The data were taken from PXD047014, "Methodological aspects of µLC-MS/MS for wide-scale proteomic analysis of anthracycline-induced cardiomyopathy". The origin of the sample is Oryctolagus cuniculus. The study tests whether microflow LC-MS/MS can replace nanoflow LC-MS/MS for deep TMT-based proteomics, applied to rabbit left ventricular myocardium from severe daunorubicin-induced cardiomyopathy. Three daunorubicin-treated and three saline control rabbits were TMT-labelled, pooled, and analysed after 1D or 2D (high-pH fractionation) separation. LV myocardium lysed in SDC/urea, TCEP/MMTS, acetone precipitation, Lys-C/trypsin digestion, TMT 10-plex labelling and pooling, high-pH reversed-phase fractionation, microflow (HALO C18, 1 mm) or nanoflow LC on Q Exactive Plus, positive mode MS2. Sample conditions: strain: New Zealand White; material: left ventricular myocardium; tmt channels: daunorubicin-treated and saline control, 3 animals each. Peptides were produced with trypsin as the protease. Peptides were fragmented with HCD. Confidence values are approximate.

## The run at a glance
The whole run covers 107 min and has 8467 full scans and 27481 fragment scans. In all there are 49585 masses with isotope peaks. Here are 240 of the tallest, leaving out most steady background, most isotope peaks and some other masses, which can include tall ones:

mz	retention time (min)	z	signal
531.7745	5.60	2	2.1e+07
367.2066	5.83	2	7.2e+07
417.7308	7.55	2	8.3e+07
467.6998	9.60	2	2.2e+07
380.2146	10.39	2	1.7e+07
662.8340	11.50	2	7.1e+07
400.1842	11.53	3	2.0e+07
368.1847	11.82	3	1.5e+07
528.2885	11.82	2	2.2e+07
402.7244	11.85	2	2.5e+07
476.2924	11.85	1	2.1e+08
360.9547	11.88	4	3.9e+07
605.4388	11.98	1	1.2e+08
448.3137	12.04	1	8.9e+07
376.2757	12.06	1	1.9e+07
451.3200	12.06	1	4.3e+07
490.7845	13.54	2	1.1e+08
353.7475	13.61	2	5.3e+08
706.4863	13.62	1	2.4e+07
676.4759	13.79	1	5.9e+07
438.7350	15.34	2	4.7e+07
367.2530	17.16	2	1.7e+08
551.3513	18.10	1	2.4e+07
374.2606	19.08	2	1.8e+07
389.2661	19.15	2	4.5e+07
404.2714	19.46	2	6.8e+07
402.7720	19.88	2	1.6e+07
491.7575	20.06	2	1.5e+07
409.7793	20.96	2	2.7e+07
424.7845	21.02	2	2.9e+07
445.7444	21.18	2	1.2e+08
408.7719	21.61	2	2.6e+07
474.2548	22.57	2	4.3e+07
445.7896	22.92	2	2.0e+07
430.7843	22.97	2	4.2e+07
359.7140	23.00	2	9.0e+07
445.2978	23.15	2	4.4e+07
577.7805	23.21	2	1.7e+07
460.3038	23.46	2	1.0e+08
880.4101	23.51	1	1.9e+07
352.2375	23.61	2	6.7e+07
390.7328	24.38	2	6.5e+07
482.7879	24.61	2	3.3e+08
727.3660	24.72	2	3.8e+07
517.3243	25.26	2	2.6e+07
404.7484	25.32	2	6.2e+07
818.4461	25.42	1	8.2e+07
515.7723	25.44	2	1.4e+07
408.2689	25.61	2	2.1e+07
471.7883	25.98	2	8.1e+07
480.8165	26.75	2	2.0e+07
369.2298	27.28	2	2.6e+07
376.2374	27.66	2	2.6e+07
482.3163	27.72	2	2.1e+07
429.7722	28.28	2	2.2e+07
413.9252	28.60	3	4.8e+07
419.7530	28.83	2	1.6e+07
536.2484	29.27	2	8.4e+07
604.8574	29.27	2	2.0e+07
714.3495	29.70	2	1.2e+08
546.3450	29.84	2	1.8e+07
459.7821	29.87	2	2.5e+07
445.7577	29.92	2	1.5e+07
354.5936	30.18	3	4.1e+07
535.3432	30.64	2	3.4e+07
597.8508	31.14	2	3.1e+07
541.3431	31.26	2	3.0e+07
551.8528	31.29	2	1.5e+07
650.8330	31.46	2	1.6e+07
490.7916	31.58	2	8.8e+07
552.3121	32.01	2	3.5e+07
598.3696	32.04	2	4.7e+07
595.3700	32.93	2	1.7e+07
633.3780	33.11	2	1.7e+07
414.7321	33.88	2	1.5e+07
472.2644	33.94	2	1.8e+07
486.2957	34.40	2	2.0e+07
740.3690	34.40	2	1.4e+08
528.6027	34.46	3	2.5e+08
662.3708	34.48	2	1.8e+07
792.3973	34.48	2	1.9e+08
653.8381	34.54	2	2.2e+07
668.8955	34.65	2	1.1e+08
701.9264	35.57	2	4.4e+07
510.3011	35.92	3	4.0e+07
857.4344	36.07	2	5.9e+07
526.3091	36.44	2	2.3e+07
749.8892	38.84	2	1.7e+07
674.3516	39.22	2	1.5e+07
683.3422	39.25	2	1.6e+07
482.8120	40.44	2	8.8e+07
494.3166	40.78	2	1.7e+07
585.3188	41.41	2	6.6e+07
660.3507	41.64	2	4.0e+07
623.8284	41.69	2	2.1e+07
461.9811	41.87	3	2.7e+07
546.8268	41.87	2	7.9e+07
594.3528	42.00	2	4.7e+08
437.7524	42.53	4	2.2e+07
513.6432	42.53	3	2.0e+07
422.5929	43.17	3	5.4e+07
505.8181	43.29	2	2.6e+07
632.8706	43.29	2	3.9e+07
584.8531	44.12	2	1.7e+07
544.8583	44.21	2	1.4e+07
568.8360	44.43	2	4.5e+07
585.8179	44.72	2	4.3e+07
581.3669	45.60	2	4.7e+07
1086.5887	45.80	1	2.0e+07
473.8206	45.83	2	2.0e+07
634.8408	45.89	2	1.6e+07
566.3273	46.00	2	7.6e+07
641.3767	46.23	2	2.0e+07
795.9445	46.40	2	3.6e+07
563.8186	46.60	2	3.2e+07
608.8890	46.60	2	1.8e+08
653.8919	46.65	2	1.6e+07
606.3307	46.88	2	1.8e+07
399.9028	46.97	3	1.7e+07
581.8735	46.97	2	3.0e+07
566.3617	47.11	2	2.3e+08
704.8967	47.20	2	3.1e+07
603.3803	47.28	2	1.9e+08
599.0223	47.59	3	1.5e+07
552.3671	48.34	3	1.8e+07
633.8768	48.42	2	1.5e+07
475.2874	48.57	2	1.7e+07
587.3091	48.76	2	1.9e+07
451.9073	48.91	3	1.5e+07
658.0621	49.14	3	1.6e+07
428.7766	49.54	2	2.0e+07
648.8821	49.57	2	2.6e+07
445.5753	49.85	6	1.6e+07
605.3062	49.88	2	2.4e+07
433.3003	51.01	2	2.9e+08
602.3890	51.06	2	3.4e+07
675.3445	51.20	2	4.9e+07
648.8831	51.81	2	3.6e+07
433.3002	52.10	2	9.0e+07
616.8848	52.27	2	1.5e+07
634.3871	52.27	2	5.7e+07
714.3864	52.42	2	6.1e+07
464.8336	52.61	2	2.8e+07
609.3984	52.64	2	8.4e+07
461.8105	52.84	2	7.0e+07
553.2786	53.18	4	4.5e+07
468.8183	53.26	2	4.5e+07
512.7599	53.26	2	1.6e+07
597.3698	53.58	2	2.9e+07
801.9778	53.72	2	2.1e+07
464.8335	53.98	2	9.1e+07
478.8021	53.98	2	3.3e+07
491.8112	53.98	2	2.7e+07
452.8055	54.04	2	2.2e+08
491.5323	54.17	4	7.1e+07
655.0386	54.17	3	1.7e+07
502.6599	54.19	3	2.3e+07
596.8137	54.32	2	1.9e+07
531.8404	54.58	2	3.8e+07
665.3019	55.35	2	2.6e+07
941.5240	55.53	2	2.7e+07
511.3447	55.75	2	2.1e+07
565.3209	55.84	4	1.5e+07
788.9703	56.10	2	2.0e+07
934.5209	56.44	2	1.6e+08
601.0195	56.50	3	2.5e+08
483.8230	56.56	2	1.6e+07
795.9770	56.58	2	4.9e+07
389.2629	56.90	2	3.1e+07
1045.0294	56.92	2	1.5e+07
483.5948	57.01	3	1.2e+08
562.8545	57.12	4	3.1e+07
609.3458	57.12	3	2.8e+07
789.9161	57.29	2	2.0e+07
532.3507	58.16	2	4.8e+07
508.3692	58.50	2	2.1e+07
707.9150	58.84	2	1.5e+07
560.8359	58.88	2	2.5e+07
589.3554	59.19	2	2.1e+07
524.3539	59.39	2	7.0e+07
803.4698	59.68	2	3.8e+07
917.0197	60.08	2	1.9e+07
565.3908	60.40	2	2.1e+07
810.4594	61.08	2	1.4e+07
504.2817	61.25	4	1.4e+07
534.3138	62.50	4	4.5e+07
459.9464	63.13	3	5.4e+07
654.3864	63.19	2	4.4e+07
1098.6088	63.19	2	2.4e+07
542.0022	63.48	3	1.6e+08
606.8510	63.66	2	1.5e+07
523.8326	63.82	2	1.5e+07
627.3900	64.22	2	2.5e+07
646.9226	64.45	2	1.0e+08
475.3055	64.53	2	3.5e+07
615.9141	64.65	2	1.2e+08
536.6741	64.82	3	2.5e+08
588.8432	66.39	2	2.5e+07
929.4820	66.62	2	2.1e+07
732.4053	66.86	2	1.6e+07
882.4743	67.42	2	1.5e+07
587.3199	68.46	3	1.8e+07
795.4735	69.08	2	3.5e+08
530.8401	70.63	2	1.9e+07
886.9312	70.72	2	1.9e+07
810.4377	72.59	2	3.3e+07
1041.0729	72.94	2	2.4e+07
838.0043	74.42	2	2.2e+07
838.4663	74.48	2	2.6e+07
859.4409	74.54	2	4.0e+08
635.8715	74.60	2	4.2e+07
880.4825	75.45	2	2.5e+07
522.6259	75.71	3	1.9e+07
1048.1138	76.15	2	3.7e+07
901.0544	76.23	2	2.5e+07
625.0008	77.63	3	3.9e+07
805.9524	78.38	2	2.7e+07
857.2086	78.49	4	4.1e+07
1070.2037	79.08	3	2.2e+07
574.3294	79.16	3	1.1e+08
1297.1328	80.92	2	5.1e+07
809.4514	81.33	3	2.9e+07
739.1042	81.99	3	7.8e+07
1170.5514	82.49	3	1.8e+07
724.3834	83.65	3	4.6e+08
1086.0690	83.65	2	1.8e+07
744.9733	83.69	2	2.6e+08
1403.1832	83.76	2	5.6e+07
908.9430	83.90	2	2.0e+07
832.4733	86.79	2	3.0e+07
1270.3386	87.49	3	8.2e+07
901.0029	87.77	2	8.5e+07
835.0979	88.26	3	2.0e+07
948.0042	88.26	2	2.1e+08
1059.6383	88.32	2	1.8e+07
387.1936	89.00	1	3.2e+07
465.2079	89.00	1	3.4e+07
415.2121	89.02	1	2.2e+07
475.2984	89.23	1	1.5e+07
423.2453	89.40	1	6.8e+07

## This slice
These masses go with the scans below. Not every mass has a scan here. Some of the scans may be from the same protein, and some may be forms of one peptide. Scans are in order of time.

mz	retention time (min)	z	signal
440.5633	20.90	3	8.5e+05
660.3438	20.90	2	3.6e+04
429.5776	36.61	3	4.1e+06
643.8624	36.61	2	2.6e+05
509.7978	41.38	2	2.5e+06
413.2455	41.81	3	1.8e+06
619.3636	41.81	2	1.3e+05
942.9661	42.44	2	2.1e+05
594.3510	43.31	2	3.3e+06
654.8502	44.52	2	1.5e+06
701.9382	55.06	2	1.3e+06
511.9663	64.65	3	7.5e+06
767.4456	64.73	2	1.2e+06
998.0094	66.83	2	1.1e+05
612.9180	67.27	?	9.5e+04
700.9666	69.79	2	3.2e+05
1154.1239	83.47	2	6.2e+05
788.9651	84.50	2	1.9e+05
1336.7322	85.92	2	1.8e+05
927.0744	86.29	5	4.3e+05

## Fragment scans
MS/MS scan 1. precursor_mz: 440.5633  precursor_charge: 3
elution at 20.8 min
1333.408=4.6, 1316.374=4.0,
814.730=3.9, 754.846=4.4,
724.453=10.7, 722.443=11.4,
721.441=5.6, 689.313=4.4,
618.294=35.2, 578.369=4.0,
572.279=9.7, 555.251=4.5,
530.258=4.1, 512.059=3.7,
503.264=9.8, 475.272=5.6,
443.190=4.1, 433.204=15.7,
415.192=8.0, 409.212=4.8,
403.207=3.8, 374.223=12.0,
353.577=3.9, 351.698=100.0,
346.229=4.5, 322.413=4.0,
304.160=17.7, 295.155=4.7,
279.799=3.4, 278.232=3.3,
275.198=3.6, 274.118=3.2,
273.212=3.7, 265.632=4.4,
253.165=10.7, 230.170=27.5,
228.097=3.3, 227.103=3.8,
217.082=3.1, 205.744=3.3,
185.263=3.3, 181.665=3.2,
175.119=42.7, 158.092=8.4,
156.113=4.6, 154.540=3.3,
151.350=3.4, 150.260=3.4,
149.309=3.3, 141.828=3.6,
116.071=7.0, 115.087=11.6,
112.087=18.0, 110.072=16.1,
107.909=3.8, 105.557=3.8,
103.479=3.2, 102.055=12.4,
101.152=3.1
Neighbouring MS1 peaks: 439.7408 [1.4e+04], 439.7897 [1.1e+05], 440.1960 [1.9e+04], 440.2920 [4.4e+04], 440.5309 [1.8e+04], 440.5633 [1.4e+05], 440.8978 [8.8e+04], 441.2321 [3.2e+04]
Best match: [TMT6plex]-GSEDLREER [almost certain]
Source protein: AMP-dependent synthetase/ligase domain-containing protein (U3KP64)
What each peak is:
imm(E) 102.055
imm(R-NH3) 112.087
y1-NH3 158.092
y1 175.119
internal-SE 217.082
cleaved tag 230.170
y4++ 295.155
y2 304.160
a2 346.229
y5++ 351.698
b2 374.223
y6++ 409.212
y3-H2O 415.192
y3 433.204
a3 475.272
b3 503.264
y4-NH3 572.279
b4 618.294

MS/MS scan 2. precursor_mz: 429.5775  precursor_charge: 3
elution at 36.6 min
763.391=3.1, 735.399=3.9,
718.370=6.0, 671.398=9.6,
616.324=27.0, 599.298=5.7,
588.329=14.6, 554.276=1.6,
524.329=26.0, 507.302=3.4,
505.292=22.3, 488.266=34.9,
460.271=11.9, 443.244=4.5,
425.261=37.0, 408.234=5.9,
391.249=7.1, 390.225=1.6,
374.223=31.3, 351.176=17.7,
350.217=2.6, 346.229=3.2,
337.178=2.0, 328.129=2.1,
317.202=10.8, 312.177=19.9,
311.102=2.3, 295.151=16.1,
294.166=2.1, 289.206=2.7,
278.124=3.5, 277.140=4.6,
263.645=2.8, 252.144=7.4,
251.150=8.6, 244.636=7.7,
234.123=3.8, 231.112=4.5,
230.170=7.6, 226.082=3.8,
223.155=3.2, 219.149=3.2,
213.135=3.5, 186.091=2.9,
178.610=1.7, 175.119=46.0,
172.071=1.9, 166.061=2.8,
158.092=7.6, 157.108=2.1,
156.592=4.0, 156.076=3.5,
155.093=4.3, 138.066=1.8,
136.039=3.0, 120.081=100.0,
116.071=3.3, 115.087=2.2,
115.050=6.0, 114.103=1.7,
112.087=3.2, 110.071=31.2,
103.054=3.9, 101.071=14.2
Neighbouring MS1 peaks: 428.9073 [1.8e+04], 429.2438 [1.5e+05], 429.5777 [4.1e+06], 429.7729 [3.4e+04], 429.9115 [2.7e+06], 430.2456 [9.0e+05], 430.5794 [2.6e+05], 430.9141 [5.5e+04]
Best match: [TMT6plex]-SGNQFVLHR [almost certain]
Source protein: Kininogen 1 (KNG1, A0A5F9CHF0)
What each peak is:
imm(Q) 101.071
imm(H) 110.071
imm(R-NH3) 112.087
imm(F) 120.081
y2++ 156.592
y1-H2O 157.108
y1-NH3 158.092
internal-GN 172.071
y1 175.119
y3++ 213.135
internal-LH-CO 223.155
cleaved tag 230.170
internal-LH 251.150
a1 289.206
y2-H2O 294.166
y2-NH3 295.151
y2 312.177
b1 317.202
a2 346.229
internal-VLH 350.217
b2 374.223
y3-NH3 408.234
y3 425.261
a3 460.271
b3 488.266
y4-NH3 507.302
y4 524.329
a4 588.329
b4-NH3 599.298
b4 616.324
y5 671.398
a5 735.399
b5 763.391

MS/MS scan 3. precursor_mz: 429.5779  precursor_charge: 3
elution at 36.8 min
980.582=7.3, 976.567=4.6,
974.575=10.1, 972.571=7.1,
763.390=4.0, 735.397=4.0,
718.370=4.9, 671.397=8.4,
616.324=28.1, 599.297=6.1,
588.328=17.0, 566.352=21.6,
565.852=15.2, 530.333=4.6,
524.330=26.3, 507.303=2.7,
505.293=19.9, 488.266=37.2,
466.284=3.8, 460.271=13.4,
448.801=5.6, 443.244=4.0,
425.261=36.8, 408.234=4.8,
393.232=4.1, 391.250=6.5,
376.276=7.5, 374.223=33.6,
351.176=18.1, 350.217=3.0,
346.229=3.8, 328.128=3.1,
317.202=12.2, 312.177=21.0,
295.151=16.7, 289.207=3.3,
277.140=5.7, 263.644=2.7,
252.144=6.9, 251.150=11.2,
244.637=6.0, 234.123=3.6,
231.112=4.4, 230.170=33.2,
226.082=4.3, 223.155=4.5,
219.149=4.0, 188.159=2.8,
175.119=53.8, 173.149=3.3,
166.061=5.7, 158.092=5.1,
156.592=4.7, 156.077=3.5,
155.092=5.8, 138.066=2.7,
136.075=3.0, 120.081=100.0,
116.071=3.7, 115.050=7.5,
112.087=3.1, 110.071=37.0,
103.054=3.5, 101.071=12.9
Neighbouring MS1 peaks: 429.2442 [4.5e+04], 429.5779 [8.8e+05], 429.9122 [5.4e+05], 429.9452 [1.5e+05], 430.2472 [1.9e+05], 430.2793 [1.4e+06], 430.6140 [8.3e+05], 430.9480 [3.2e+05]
Same precursor as scan 2 and at about the same time. Recurring here: scan 2's b4, b5, y1, y2, y2++, y3, y4 and y5.
Best match: [TMT6plex]-SGNQFVLHR [almost certain]
Source protein: Kininogen 1 (KNG1, A0A5F9CHF0)
What each peak is:
imm(Q) 101.071
imm(H) 110.071
imm(R-NH3) 112.087
imm(F) 120.081
y2++ 156.592
y1-NH3 158.092
y1 175.119
internal-LH-CO 223.155
cleaved tag 230.170
internal-LH 251.150
a1 289.207
y2-NH3 295.151
y2 312.177
b1 317.202
a2 346.229
internal-VLH 350.217
b2 374.223
y3-NH3 408.234
y3 425.261
a3 460.271
b3 488.266
y4-NH3 507.303
y4 524.330
a4 588.328
b4-NH3 599.297
b4 616.324
y5 671.397
a5 735.397
b5 763.390

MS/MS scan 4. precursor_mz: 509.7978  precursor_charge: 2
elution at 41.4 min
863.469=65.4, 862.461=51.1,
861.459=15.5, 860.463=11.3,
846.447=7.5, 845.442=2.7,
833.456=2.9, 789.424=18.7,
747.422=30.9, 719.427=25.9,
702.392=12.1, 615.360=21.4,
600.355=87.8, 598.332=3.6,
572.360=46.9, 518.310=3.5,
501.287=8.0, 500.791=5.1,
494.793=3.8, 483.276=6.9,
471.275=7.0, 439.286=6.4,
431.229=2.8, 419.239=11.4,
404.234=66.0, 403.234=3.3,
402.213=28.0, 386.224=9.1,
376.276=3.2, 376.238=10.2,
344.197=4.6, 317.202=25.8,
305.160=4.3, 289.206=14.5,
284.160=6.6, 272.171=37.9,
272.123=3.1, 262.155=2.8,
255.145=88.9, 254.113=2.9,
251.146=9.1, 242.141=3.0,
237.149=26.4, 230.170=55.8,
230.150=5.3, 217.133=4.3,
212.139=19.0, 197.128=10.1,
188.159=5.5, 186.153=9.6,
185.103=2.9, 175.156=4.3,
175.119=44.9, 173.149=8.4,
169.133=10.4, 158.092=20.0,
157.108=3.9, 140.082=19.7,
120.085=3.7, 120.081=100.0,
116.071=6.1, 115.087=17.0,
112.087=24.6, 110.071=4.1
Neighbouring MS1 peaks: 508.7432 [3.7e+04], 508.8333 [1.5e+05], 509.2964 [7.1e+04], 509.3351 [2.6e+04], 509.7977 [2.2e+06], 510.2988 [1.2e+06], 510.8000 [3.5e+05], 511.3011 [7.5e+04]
Best match: [TMT6plex]-SSPVFPR [almost certain]
Source protein: Desmin (DES, G1SEF9)
What each peak is:
imm(R-NH3) 112.087
imm(F) 120.081
y1-H2O 157.108
y1-NH3 158.092
internal-PV-CO 169.133
y1 175.119
internal-PV 197.128
cleaved tag 230.170
y4-NH3++ 251.146
y2-NH3 255.145
y2 272.171
internal-SPV 284.160
a1 289.206
b1 317.202
internal-PVF 344.197
a2 376.238
b2-H2O 386.224
y3-NH3 402.213
b2 404.234
y3 419.239
internal-SPVF 431.229
b3-H2O 483.276
p-H2O++ 500.791
b3 501.287
y4 518.310
a4 572.360
y5-NH3 598.332
b4 600.355
y5 615.360
y6 702.392
a5 719.427
b5 747.422

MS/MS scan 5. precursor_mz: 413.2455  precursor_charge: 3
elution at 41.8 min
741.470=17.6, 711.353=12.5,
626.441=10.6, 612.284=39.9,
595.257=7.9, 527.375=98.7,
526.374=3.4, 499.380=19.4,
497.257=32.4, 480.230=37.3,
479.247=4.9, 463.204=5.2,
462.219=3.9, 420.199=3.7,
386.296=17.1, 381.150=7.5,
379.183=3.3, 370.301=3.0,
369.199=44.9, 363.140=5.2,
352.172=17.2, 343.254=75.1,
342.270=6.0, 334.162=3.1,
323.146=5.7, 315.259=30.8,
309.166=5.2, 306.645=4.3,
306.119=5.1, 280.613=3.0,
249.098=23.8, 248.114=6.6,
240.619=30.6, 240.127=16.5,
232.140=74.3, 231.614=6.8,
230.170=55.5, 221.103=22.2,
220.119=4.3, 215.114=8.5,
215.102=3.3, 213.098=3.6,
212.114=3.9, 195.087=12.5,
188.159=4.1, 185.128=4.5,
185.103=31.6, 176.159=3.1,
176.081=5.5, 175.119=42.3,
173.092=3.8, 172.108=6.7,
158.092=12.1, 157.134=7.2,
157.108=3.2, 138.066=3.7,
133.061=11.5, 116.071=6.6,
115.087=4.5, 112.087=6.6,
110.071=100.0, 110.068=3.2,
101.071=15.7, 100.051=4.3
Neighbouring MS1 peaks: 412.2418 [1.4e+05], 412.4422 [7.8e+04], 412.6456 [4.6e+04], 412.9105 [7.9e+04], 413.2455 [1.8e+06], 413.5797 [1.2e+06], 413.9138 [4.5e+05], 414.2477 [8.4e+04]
Best match: [TMT6plex]-IALVDQHGR [almost certain]
Source protein: AMP-dependent synthetase/ligase domain-containing protein (U3KP64)
What each peak is:
imm(Q) 101.071
imm(H) 110.071
imm(R-NH3) 112.087
y1-H2O 157.108
internal-AL-CO 157.134
y1-NH3 158.092
y1 175.119
y3++ 185.103
internal-AL 185.128
internal-HG 195.087
internal-VD 215.102
y2-NH3 215.114
cleaved tag 230.170
y2 232.140
y4-NH3++ 240.619
y5++ 306.645
a1 315.259
internal-QHG 323.146
b1 343.254
y3-NH3 352.172
y3 369.199
internal-DQH 381.150
a2 386.296
y4-H2O 479.247
y4-NH3 480.230
y4 497.257
a3 499.380
b3 527.375
y5-NH3 595.257
y5 612.284
b4 626.441
y6 711.353
b5 741.470

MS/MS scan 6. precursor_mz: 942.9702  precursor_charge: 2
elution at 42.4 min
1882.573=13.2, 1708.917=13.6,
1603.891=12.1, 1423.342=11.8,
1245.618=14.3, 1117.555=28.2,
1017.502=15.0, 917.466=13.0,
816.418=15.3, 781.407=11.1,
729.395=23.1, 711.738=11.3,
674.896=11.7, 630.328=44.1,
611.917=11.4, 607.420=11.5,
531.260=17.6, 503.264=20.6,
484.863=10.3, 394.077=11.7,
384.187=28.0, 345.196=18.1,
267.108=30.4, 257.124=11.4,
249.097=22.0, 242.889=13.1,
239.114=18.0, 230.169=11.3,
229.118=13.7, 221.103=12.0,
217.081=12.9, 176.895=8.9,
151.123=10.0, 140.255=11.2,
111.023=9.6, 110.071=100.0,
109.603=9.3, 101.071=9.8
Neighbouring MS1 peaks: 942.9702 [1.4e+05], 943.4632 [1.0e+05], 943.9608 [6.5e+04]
Best match: [TMT6plex]-DGEVVSEATQQQHEV [highly likely]
Source protein: Desmin (DES, G1SEF9)
What each peak is:
imm(Q) 101.071
imm(H) 110.071
internal-SE 217.081
y2-H2O 229.118
cleaved tag 230.169
internal-HE-CO 239.114
internal-HE-H2O 249.097
internal-QQ 257.124
internal-HE 267.108
b1 345.196
y3 384.187
a3 503.264
b3 531.260
b4 630.328
b5 729.395
b9 1117.555
b10 1245.618

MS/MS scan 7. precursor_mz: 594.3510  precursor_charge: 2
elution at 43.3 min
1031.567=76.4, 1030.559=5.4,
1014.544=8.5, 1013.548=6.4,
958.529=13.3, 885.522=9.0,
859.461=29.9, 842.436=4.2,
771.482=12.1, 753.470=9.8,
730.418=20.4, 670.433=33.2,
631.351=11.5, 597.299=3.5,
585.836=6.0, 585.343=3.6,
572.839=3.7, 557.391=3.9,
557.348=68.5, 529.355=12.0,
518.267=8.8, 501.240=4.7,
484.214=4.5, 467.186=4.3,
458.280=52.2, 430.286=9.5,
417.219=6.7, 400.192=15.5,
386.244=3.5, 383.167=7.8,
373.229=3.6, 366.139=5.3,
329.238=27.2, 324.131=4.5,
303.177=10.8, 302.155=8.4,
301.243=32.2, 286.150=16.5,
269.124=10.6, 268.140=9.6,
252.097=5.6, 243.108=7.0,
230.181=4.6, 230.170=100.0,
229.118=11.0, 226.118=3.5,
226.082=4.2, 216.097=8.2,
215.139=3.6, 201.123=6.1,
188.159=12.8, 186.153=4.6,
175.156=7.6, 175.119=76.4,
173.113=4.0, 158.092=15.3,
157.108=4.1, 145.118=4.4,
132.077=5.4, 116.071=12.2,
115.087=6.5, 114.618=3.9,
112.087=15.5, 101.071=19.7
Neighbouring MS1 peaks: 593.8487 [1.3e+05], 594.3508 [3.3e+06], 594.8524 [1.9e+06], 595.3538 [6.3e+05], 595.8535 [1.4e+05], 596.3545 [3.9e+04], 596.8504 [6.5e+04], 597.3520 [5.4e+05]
Best match: [TMT6plex]-VEVLTNQR [almost certain]
Source protein: Desmin (DES, G1SEF9)
What each peak is:
imm(Q) 101.071
imm(R-NH3) 112.087
y1-H2O 157.108
y1-NH3 158.092
y1 175.119
internal-EV-CO 201.123
internal-LT 215.139
internal-TN 216.097
internal-EV 229.118
cleaved tag 230.170
internal-NQ 243.108
y2-NH3 286.150
a1 301.243
y2 303.177
b1 329.238
y3-NH3 400.192
y3 417.219
a2 430.286
b2 458.280
y4-NH3 501.240
y4 518.267
a3 529.355
b3 557.348
p-H2O++ 585.343
p-NH3++ 585.836
y5 631.351
b4 670.433
y6 730.418
b5-H2O 753.470
b5 771.482
y7-NH3 842.436
y7 859.461
b6 885.522

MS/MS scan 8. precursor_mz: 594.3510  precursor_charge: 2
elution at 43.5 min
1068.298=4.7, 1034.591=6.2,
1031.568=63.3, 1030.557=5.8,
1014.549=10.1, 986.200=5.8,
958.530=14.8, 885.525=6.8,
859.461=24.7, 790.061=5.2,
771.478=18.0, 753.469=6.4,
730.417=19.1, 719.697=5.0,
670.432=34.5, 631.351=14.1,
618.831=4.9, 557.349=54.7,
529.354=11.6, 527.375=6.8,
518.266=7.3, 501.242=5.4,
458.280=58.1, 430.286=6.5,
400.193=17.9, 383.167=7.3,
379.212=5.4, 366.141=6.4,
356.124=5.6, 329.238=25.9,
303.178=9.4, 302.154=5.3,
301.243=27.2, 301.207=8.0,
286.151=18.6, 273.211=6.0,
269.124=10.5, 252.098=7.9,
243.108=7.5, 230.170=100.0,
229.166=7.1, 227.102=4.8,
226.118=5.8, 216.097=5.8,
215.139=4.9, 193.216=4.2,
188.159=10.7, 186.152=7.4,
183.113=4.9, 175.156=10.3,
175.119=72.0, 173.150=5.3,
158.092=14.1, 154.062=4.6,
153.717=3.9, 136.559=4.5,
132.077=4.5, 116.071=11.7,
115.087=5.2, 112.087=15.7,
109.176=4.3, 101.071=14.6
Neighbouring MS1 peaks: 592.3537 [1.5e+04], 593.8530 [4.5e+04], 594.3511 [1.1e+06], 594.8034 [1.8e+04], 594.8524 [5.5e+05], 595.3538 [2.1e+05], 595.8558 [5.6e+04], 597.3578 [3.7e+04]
The same precursor as scan 7 and at about the same time. Shared peaks include scan 7's b5, b6, y1, y2, y4, y5, y6 and y7.
Best match: [TMT6plex]-VEVLTNQR [almost certain]
Source protein: Desmin (DES, G1SEF9)
What each peak is:
imm(Q) 101.071
imm(R-NH3) 112.087
y1-NH3 158.092
y1 175.119
internal-LT 215.139
internal-TN 216.097
cleaved tag 230.170
internal-NQ 243.108
y2-NH3 286.151
a1 301.243
y2 303.178
b1 329.238
y3-NH3 400.193
a2 430.286
b2 458.280
y4-NH3 501.242
y4 518.266
a3 529.354
b3 557.349
y5 631.351
b4 670.432
y6 730.417
b5-H2O 753.469
b5 771.478
y7 859.461
b6 885.525

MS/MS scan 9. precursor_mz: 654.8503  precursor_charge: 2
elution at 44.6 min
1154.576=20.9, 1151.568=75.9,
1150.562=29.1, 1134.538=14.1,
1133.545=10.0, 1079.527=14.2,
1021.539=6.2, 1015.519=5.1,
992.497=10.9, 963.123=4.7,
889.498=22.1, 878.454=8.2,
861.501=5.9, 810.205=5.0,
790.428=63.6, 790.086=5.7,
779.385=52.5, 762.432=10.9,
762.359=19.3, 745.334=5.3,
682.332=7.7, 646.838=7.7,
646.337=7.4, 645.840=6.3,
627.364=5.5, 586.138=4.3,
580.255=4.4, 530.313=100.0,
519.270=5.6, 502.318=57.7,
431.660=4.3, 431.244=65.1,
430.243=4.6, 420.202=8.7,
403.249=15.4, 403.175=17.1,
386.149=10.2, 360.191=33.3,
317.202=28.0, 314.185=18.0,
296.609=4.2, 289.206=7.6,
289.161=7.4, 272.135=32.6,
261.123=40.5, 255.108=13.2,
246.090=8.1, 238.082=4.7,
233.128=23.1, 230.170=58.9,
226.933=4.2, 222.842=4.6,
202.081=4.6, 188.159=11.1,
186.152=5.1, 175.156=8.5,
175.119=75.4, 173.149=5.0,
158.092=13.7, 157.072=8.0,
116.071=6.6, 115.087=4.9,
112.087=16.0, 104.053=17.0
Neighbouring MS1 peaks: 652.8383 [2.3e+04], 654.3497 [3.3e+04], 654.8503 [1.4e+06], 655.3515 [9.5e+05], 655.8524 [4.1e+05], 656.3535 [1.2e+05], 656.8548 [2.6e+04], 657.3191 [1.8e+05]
Best match: [TMT6plex]-SNVPYVMNR [almost certain]
Source protein: Acetyl-CoA acetyltransferase, mitochondrial (ACAT1, G1SIJ2)
What each peak is:
imm(M) 104.053
imm(R-NH3) 112.087
y1-NH3 158.092
y1 175.119
cleaved tag 230.170
internal-PY-CO 233.128
internal-MN 246.090
internal-PY 261.123
y2-NH3 272.135
y2 289.161
a1 289.206
b1 317.202
internal-VPY 360.191
y3-NH3 403.175
a2 403.249
y3 420.202
b2 431.244
a3 502.318
y4 519.270
b3 530.313
b4 627.364
p-H2O++ 645.840
p-NH3++ 646.337
p-NH3++ iso1 646.838
y5 682.332
y6-NH3 762.359
a5 762.432
y6 779.385
b5 790.428
a6 861.501
y7 878.454
b6 889.498
y8 992.497

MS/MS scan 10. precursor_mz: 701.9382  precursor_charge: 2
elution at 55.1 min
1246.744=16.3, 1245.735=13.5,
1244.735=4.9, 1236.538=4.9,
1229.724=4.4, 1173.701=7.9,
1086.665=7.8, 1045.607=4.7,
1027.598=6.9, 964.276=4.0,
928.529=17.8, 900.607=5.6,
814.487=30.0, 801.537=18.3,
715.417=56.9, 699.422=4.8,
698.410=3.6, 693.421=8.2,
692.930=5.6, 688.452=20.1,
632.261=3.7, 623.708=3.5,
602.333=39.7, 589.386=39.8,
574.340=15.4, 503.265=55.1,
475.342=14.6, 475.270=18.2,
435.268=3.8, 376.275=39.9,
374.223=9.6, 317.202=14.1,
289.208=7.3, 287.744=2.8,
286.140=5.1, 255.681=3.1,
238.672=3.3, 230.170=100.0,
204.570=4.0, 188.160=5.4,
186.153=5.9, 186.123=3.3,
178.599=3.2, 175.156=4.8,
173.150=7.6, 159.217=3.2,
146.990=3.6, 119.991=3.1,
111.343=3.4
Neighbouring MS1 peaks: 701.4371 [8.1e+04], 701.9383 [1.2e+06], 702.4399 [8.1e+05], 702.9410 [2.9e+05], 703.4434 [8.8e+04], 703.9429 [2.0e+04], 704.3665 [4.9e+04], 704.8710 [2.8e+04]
Best match: [TMT6plex]-SGEVLVNVK[TMT6plex] [almost certain]
Source protein: Eukaryotic translation initiation factor 3 subunit I (EIF3I, Q5IH81)
What each peak is:
cleaved tag 230.170
internal-GEV 286.140
a1 289.208
b1 317.202
b2 374.223
y1 376.275
a3 475.270
y2 475.342
b3 503.265
a4 574.340
y3 589.386
b4 602.333
y4 688.452
p-H2O++ 692.930
p-NH3++ 693.421
b5 715.417
y5 801.537
b6 814.487
y6 900.607
b7 928.529
b8 1027.598
y8 1086.665

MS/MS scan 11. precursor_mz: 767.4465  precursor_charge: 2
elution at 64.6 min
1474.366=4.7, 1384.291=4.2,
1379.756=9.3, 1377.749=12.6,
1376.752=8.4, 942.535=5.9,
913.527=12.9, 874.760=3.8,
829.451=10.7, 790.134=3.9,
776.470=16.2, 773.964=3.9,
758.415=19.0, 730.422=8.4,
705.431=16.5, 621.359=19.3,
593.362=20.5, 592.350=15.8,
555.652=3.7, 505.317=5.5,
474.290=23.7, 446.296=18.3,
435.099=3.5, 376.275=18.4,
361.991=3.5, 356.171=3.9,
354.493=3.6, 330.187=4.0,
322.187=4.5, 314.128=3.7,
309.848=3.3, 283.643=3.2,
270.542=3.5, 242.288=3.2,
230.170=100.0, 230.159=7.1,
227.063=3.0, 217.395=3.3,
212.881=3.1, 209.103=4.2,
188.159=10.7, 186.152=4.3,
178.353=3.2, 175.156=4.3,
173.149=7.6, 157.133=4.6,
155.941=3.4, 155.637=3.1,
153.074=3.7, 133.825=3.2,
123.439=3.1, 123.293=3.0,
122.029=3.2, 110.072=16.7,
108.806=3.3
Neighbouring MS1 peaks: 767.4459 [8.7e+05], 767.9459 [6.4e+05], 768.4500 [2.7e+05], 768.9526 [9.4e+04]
Best match: [TMT6plex]-PFFHALSEK[TMT6plex] [almost certain]
Source protein: Thioredoxin (TXN, P08628)
What each peak is:
imm(H) 110.072
internal-HA 209.103
cleaved tag 230.170
internal-HAL 322.187
internal-FHA 356.171
y1 376.275
a2 446.296
b2 474.290
y2 505.317
y3 592.350
a3 593.362
b3 621.359
y4 705.431
a4 730.422
b4 758.415
y5 776.470
b5 829.451
y6 913.527
b6 942.535

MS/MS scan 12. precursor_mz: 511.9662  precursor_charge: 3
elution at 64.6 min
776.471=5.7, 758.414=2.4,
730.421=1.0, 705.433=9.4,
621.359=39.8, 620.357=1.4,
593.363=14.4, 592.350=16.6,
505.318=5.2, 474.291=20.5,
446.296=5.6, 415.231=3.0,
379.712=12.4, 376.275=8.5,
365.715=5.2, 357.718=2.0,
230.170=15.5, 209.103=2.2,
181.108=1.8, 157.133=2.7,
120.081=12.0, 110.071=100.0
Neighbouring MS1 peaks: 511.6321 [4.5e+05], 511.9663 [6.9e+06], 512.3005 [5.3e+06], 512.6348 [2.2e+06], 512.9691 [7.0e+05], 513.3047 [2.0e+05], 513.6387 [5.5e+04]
Same neutral mass as scan 11, at another charge and at about the same time. The peaks in common include that scan's b2, b3, b4, y1, y2, y3, y4 and y5.
Best match: [TMT6plex]-PFFHALSEK[TMT6plex] [almost certain]
Source protein: Thioredoxin (TXN, P08628)
What each peak is:
imm(H) 110.071
imm(F) 120.081
internal-HA-CO 181.108
internal-HA 209.103
cleaved tag 230.170
y1 376.275
b4++ 379.712
b5++ 415.231
a2 446.296
b2 474.291
y2 505.318
y3 592.350
a3 593.363
b3 621.359
y4 705.433
a4 730.421
b4 758.414
y5 776.471

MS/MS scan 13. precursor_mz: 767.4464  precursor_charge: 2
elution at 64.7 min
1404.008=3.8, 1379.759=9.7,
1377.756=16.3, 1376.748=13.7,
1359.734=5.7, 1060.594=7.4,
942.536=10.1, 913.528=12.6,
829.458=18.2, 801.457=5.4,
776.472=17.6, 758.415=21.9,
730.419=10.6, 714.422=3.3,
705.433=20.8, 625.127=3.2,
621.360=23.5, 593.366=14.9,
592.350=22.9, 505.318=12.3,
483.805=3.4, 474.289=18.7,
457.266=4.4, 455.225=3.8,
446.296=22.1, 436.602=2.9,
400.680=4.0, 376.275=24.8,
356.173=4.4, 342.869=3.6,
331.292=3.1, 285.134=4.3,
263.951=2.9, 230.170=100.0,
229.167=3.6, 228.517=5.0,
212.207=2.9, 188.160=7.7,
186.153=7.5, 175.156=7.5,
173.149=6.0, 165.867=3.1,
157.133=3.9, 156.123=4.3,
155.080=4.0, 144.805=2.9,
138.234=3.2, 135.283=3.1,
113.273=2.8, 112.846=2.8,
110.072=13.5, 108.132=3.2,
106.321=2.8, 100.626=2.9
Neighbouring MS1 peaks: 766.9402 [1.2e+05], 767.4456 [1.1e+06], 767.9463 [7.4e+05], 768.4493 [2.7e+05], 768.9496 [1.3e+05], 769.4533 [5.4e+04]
Same precursor as scan 11 and at about the same time. Shared peaks include scan 11's b5, b6, y1, y2, y3, y4, y5 and y6.
Best match: [TMT6plex]-PFFHALSEK[TMT6plex] [almost certain]
Source protein: Thioredoxin (TXN, P08628)
What each peak is:
imm(H) 110.072
cleaved tag 230.170
internal-FH 285.134
internal-FHA 356.173
y1 376.275
a2 446.296
y6++ 457.266
b2 474.289
y2 505.318
y3 592.350
a3 593.366
b3 621.360
y4 705.433
a4 730.419
b4 758.415
y5 776.472
a5 801.457
b5 829.458
y6 913.528
b6 942.536
y7 1060.594

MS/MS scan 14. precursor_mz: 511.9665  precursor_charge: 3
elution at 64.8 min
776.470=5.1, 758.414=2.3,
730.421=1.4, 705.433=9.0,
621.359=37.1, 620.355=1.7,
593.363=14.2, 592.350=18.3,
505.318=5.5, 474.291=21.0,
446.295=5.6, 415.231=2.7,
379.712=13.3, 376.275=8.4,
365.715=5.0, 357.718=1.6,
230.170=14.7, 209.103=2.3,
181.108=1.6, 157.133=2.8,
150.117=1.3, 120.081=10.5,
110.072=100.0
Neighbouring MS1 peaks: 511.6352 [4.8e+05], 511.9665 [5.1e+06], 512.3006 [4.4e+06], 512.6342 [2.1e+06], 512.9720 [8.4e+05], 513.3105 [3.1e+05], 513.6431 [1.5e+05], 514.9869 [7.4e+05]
Same neutral mass as scan 13, at another charge and at about the same time. The peaks in common include that scan's b2, b3, b4, y1, y2, y3, y4 and y5.
Best match: [TMT6plex]-PFFHALSEK[TMT6plex] [almost certain]
Source protein: Thioredoxin (TXN, P08628)
What each peak is:
imm(H) 110.072
imm(F) 120.081
internal-HA-CO 181.108
internal-HA 209.103
cleaved tag 230.170
y1 376.275
b4++ 379.712
b5++ 415.231
a2 446.295
b2 474.291
y2 505.318
y3 592.350
a3 593.363
b3 621.359
y4 705.433
a4 730.421
b4 758.414
y5 776.470

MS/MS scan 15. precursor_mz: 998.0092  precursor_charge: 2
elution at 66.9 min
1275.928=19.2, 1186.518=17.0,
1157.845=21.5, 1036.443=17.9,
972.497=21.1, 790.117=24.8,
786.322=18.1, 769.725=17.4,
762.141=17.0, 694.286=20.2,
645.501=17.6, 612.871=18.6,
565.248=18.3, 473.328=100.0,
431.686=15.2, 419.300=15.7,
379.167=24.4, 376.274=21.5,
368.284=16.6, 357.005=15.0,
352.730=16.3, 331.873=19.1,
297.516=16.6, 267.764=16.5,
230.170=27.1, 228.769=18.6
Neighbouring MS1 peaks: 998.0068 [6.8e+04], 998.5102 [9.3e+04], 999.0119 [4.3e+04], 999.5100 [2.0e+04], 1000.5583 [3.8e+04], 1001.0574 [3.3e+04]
Best match: [TMT6plex]-C[Methylthio]WEVQDSGQTIPK[TMT6plex] [almost certain]
Source protein: Rae1 protein homolog (RAE1, A0A5F9D1P1)
What each peak is:
cleaved tag 230.170
y1 376.274
b1 379.167
y2 473.328
b2 565.248
b3 694.286
b6 1036.443

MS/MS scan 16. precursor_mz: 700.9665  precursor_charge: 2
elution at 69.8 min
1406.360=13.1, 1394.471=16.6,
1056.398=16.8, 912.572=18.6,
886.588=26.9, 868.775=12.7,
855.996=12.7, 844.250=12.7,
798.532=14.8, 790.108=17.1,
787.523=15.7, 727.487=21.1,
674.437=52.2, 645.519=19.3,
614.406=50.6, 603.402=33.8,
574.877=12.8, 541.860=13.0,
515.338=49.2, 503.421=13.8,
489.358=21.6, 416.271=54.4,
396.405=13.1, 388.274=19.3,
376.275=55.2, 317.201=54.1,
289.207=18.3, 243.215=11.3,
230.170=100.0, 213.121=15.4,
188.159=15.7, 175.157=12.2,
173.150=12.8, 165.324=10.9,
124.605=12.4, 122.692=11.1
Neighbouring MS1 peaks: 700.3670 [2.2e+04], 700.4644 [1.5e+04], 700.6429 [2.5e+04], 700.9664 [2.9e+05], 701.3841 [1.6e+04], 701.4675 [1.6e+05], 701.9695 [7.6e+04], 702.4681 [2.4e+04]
Best match: [TMT6plex]-SVVVLANIK[TMT6plex] [almost certain]
Source protein: Acetyl-CoA acetyltransferase, mitochondrial (ACAT1, G1SIJ2)
What each peak is:
cleaved tag 230.170
a1 289.207
b1 317.201
y1 376.275
a2 388.274
b2 416.271
y2 489.358
b3 515.338
y3 603.402
b4 614.406
y4 674.437
b5 727.487
y5 787.523
b6 798.532
y6 886.588
b7 912.572

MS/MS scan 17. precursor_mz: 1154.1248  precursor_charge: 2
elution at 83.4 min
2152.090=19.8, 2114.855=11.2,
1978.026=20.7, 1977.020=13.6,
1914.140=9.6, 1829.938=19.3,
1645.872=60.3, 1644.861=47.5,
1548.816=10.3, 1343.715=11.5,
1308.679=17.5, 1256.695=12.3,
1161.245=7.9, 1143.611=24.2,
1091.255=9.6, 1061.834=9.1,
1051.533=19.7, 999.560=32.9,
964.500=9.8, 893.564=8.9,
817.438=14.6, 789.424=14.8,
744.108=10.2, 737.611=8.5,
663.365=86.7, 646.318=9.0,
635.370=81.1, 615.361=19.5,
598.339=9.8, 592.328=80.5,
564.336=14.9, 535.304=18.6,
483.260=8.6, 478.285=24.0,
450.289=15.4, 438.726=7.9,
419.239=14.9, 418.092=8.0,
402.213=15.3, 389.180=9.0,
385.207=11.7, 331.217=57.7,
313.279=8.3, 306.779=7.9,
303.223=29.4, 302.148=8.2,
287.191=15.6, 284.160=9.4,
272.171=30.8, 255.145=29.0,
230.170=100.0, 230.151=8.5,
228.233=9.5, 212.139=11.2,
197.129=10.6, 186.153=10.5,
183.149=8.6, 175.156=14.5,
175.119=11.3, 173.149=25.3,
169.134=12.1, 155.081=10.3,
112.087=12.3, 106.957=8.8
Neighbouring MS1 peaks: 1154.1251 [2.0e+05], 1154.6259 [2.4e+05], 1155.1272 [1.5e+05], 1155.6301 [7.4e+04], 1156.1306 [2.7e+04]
Compared with scan 4, the neutral mass is about 1288.65 Da heavier. Recurring here: that scan's y1, y2, y3 and y5.
Best match: [TMT6plex]-TFGGAPGFSLGSPLSSPVFPR [almost certain]
Source protein: Desmin (DES, G1SEF9)
What each peak is:
imm(R-NH3) 112.087
internal-PG 155.081
internal-PV-CO 169.134
y1 175.119
internal-PV 197.129
cleaved tag 230.170
y2-NH3 255.145
y2 272.171
internal-SPV 284.160
internal-PGF 302.148
a1 303.223
b1 331.217
internal-SPLS 385.207
internal-PGFS 389.180
y3-NH3 402.213
y3 419.239
a2 450.289
b2 478.285
b3 535.304
a4 564.336
b4 592.328
y5-NH3 598.339
y5 615.361
a5 635.370
b5 663.365
y7 789.424
b7 817.438
b8 964.500
y9 999.560
b9 1051.533
y11 1143.611
y12 1256.695
b12 1308.679
y13 1343.715
y16 1644.861
y16 iso1 1645.872
y19 1829.938
y20 1977.020
y20 iso1 1978.026

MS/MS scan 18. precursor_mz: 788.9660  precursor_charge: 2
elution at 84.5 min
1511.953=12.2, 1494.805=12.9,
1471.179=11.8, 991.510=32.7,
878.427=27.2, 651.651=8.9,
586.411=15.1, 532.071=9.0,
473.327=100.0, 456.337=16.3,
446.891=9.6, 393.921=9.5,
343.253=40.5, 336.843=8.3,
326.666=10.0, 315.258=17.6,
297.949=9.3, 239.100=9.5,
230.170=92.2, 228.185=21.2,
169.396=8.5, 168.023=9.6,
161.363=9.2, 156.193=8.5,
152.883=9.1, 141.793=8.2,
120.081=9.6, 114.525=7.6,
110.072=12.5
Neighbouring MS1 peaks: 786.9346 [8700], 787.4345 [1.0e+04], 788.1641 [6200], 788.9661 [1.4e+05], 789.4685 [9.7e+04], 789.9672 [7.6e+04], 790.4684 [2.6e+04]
Best match: [TMT6plex]-ILSC[Methylthio]GELIPK[TMT6plex] [almost certain]
Source protein: peptidylprolyl isomerase (PPIG, G1T0L0)
What each peak is:
cleaved tag 230.170
a1 315.258
b1 343.253
b2 456.337
y2 473.327
y3 586.411
b6 878.427
b7 991.510

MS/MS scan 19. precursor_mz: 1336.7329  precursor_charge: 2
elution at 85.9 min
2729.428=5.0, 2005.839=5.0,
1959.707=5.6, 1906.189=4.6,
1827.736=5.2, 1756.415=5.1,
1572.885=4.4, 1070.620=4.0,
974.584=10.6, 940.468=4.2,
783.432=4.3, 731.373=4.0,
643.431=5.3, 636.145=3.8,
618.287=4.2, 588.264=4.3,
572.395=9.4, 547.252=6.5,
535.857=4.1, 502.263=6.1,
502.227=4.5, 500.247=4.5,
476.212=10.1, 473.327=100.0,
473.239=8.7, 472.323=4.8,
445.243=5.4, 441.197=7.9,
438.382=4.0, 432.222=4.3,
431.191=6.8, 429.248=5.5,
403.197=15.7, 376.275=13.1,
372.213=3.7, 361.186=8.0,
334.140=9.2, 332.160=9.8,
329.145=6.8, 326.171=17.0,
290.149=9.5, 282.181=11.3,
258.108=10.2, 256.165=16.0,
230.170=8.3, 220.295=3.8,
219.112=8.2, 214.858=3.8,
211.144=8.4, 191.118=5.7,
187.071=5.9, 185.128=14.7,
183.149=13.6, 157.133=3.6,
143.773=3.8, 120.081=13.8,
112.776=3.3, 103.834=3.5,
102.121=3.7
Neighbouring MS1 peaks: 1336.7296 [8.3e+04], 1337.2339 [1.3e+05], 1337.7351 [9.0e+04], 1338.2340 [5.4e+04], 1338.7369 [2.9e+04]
Best match: IAAFADAAVDPIDFPIAPAYAVPK[TMT6plex] [highly likely]
Source protein: Acetyl-CoA acetyltransferase, mitochondrial (ACAT1, G1SIJ2)
What each peak is:
imm(F) 120.081
a2 157.133
b2 185.128
cleaved tag 230.170
b3 256.165
internal-ADA 258.108
internal-PIA 282.181
internal-AAF 290.149
internal-DPI 326.171
internal-ADAA 329.145
internal-PAY 332.160
internal-FAD 334.140
internal-AAFA 361.186
y1 376.275
internal-APAY 403.197
internal-FPIA 429.248
internal-DPID 441.197
internal-PIDF 473.239
y2 473.327
internal-PAYAV 502.263
y3 572.395
y4 643.431
b8 731.373
y7 974.584

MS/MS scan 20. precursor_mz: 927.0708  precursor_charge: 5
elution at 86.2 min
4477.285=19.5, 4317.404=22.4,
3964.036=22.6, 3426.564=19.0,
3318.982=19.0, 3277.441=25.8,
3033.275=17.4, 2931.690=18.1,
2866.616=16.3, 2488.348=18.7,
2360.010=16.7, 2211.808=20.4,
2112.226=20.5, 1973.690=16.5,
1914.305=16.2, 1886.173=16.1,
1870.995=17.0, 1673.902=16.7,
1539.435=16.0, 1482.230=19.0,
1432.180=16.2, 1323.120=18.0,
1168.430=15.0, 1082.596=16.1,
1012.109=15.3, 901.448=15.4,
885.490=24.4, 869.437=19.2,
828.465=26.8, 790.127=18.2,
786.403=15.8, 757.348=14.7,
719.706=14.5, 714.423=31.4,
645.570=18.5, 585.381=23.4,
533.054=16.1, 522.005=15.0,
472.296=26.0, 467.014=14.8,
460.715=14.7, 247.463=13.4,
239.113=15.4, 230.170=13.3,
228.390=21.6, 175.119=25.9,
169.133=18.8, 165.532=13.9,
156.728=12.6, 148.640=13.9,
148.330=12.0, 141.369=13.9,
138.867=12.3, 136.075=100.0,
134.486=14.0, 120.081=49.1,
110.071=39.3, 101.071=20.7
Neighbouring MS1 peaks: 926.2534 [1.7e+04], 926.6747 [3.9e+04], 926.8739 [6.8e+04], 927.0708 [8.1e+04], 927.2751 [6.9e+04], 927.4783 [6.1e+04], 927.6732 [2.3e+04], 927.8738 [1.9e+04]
Best match: [TMT6plex]-ELLENGPVQALMEVHEDFFLYQGGIYSHTPVSLERPER as its M+2 isotope [less likely]; else [TMT6plex]-ELLENGPVQ[Deamidated]ALMEVHEDFFLYQGGIYSHTPVSLERPER as its M+1 isotope [less likely]; else [TMT6plex]-ELLENGPVQALMEVHEDFFLYQ[Deamidated]GGIYSHTPVSLERPER as its M+1 isotope [less likely]
Source protein: Tubulointerstitial nephritis antigen-like (TINAGL1, G1U267), if the peptide is right
What each peak is (first sequence):
imm(Q) 101.071
imm(H) 110.071
imm(F) 120.081
imm(Y) 136.075
y1 175.119
cleaved tag 230.170
b2 472.296
b3 585.381
b4 714.423
b5 828.465
y7-NH3 869.437
b6 885.490
y9 1082.596

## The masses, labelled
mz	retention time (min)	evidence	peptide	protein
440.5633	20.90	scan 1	[TMT6plex]-GSEDLREER	AMP-dependent synthetase/ligase domain-containing protein (U3KP64)
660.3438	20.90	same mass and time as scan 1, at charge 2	[TMT6plex]-GSEDLREER	AMP-dependent synthetase/ligase domain-containing protein (U3KP64)
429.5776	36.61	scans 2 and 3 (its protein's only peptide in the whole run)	[TMT6plex]-SGNQFVLHR	KNG1 (rests on one peptide)
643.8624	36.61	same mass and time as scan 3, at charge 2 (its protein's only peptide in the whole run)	[TMT6plex]-SGNQFVLHR	KNG1 (rests on one peptide)
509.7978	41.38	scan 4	[TMT6plex]-SSPVFPR	DES
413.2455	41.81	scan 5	[TMT6plex]-IALVDQHGR	AMP-dependent synthetase/ligase domain-containing protein (U3KP64)
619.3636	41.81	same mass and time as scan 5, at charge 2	[TMT6plex]-IALVDQHGR	AMP-dependent synthetase/ligase domain-containing protein (U3KP64)
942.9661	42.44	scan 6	[TMT6plex]-DGEVVSEATQQQHEV	DES
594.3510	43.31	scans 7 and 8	[TMT6plex]-VEVLTNQR	DES
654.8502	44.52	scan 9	[TMT6plex]-SNVPYVMNR	ACAT1
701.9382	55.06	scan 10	[TMT6plex]-SGEVLVNVK[TMT6plex]	EIF3I
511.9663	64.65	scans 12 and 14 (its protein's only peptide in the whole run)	[TMT6plex]-PFFHALSEK[TMT6plex]	TXN (rests on one peptide)
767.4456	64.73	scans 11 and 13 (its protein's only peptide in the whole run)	[TMT6plex]-PFFHALSEK[TMT6plex]	TXN (rests on one peptide)
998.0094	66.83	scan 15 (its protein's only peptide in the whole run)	[TMT6plex]-C[Methylthio]WEVQDSGQTIPK[TMT6plex]	RAE1 (rests on one peptide)
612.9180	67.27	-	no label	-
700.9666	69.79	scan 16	[TMT6plex]-SVVVLANIK[TMT6plex]	ACAT1
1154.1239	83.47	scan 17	[TMT6plex]-TFGGAPGFSLGSPLSSPVFPR	DES
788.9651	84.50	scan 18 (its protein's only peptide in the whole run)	[TMT6plex]-ILSC[Methylthio]GELIPK[TMT6plex]	PPIG (rests on one peptide)
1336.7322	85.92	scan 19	IAAFADAAVDPIDFPIAPAYAVPK[TMT6plex]	ACAT1
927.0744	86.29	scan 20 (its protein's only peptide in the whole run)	[TMT6plex]-ELLENGPVQALMEVHEDFFLYQGGIYSHTPVSLERPER as its M+2 isotope (only a guess)	TINAGL1, if the peptide is right (rests on one peptide)

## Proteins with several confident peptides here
- Scans 1 and 5: 2 peptides of AMP-dependent synthetase/ligase domain-containing protein (U3KP64). These scans cover residues 99-107 and 129-137 of its 269 residues.
- Scans 4, 6, 7, 8 and 17: 4 peptides of Desmin (DES, G1SEF9). These scans cover residues 61-81, 209-216 and 498-512 of its 513 residues.
- Scans 9, 16 and 19: 3 peptides of Acetyl-CoA acetyltransferase, mitochondrial (ACAT1, G1SIJ2). These scans cover residues 157-165, 312-335 and 357-365 of its 427 residues.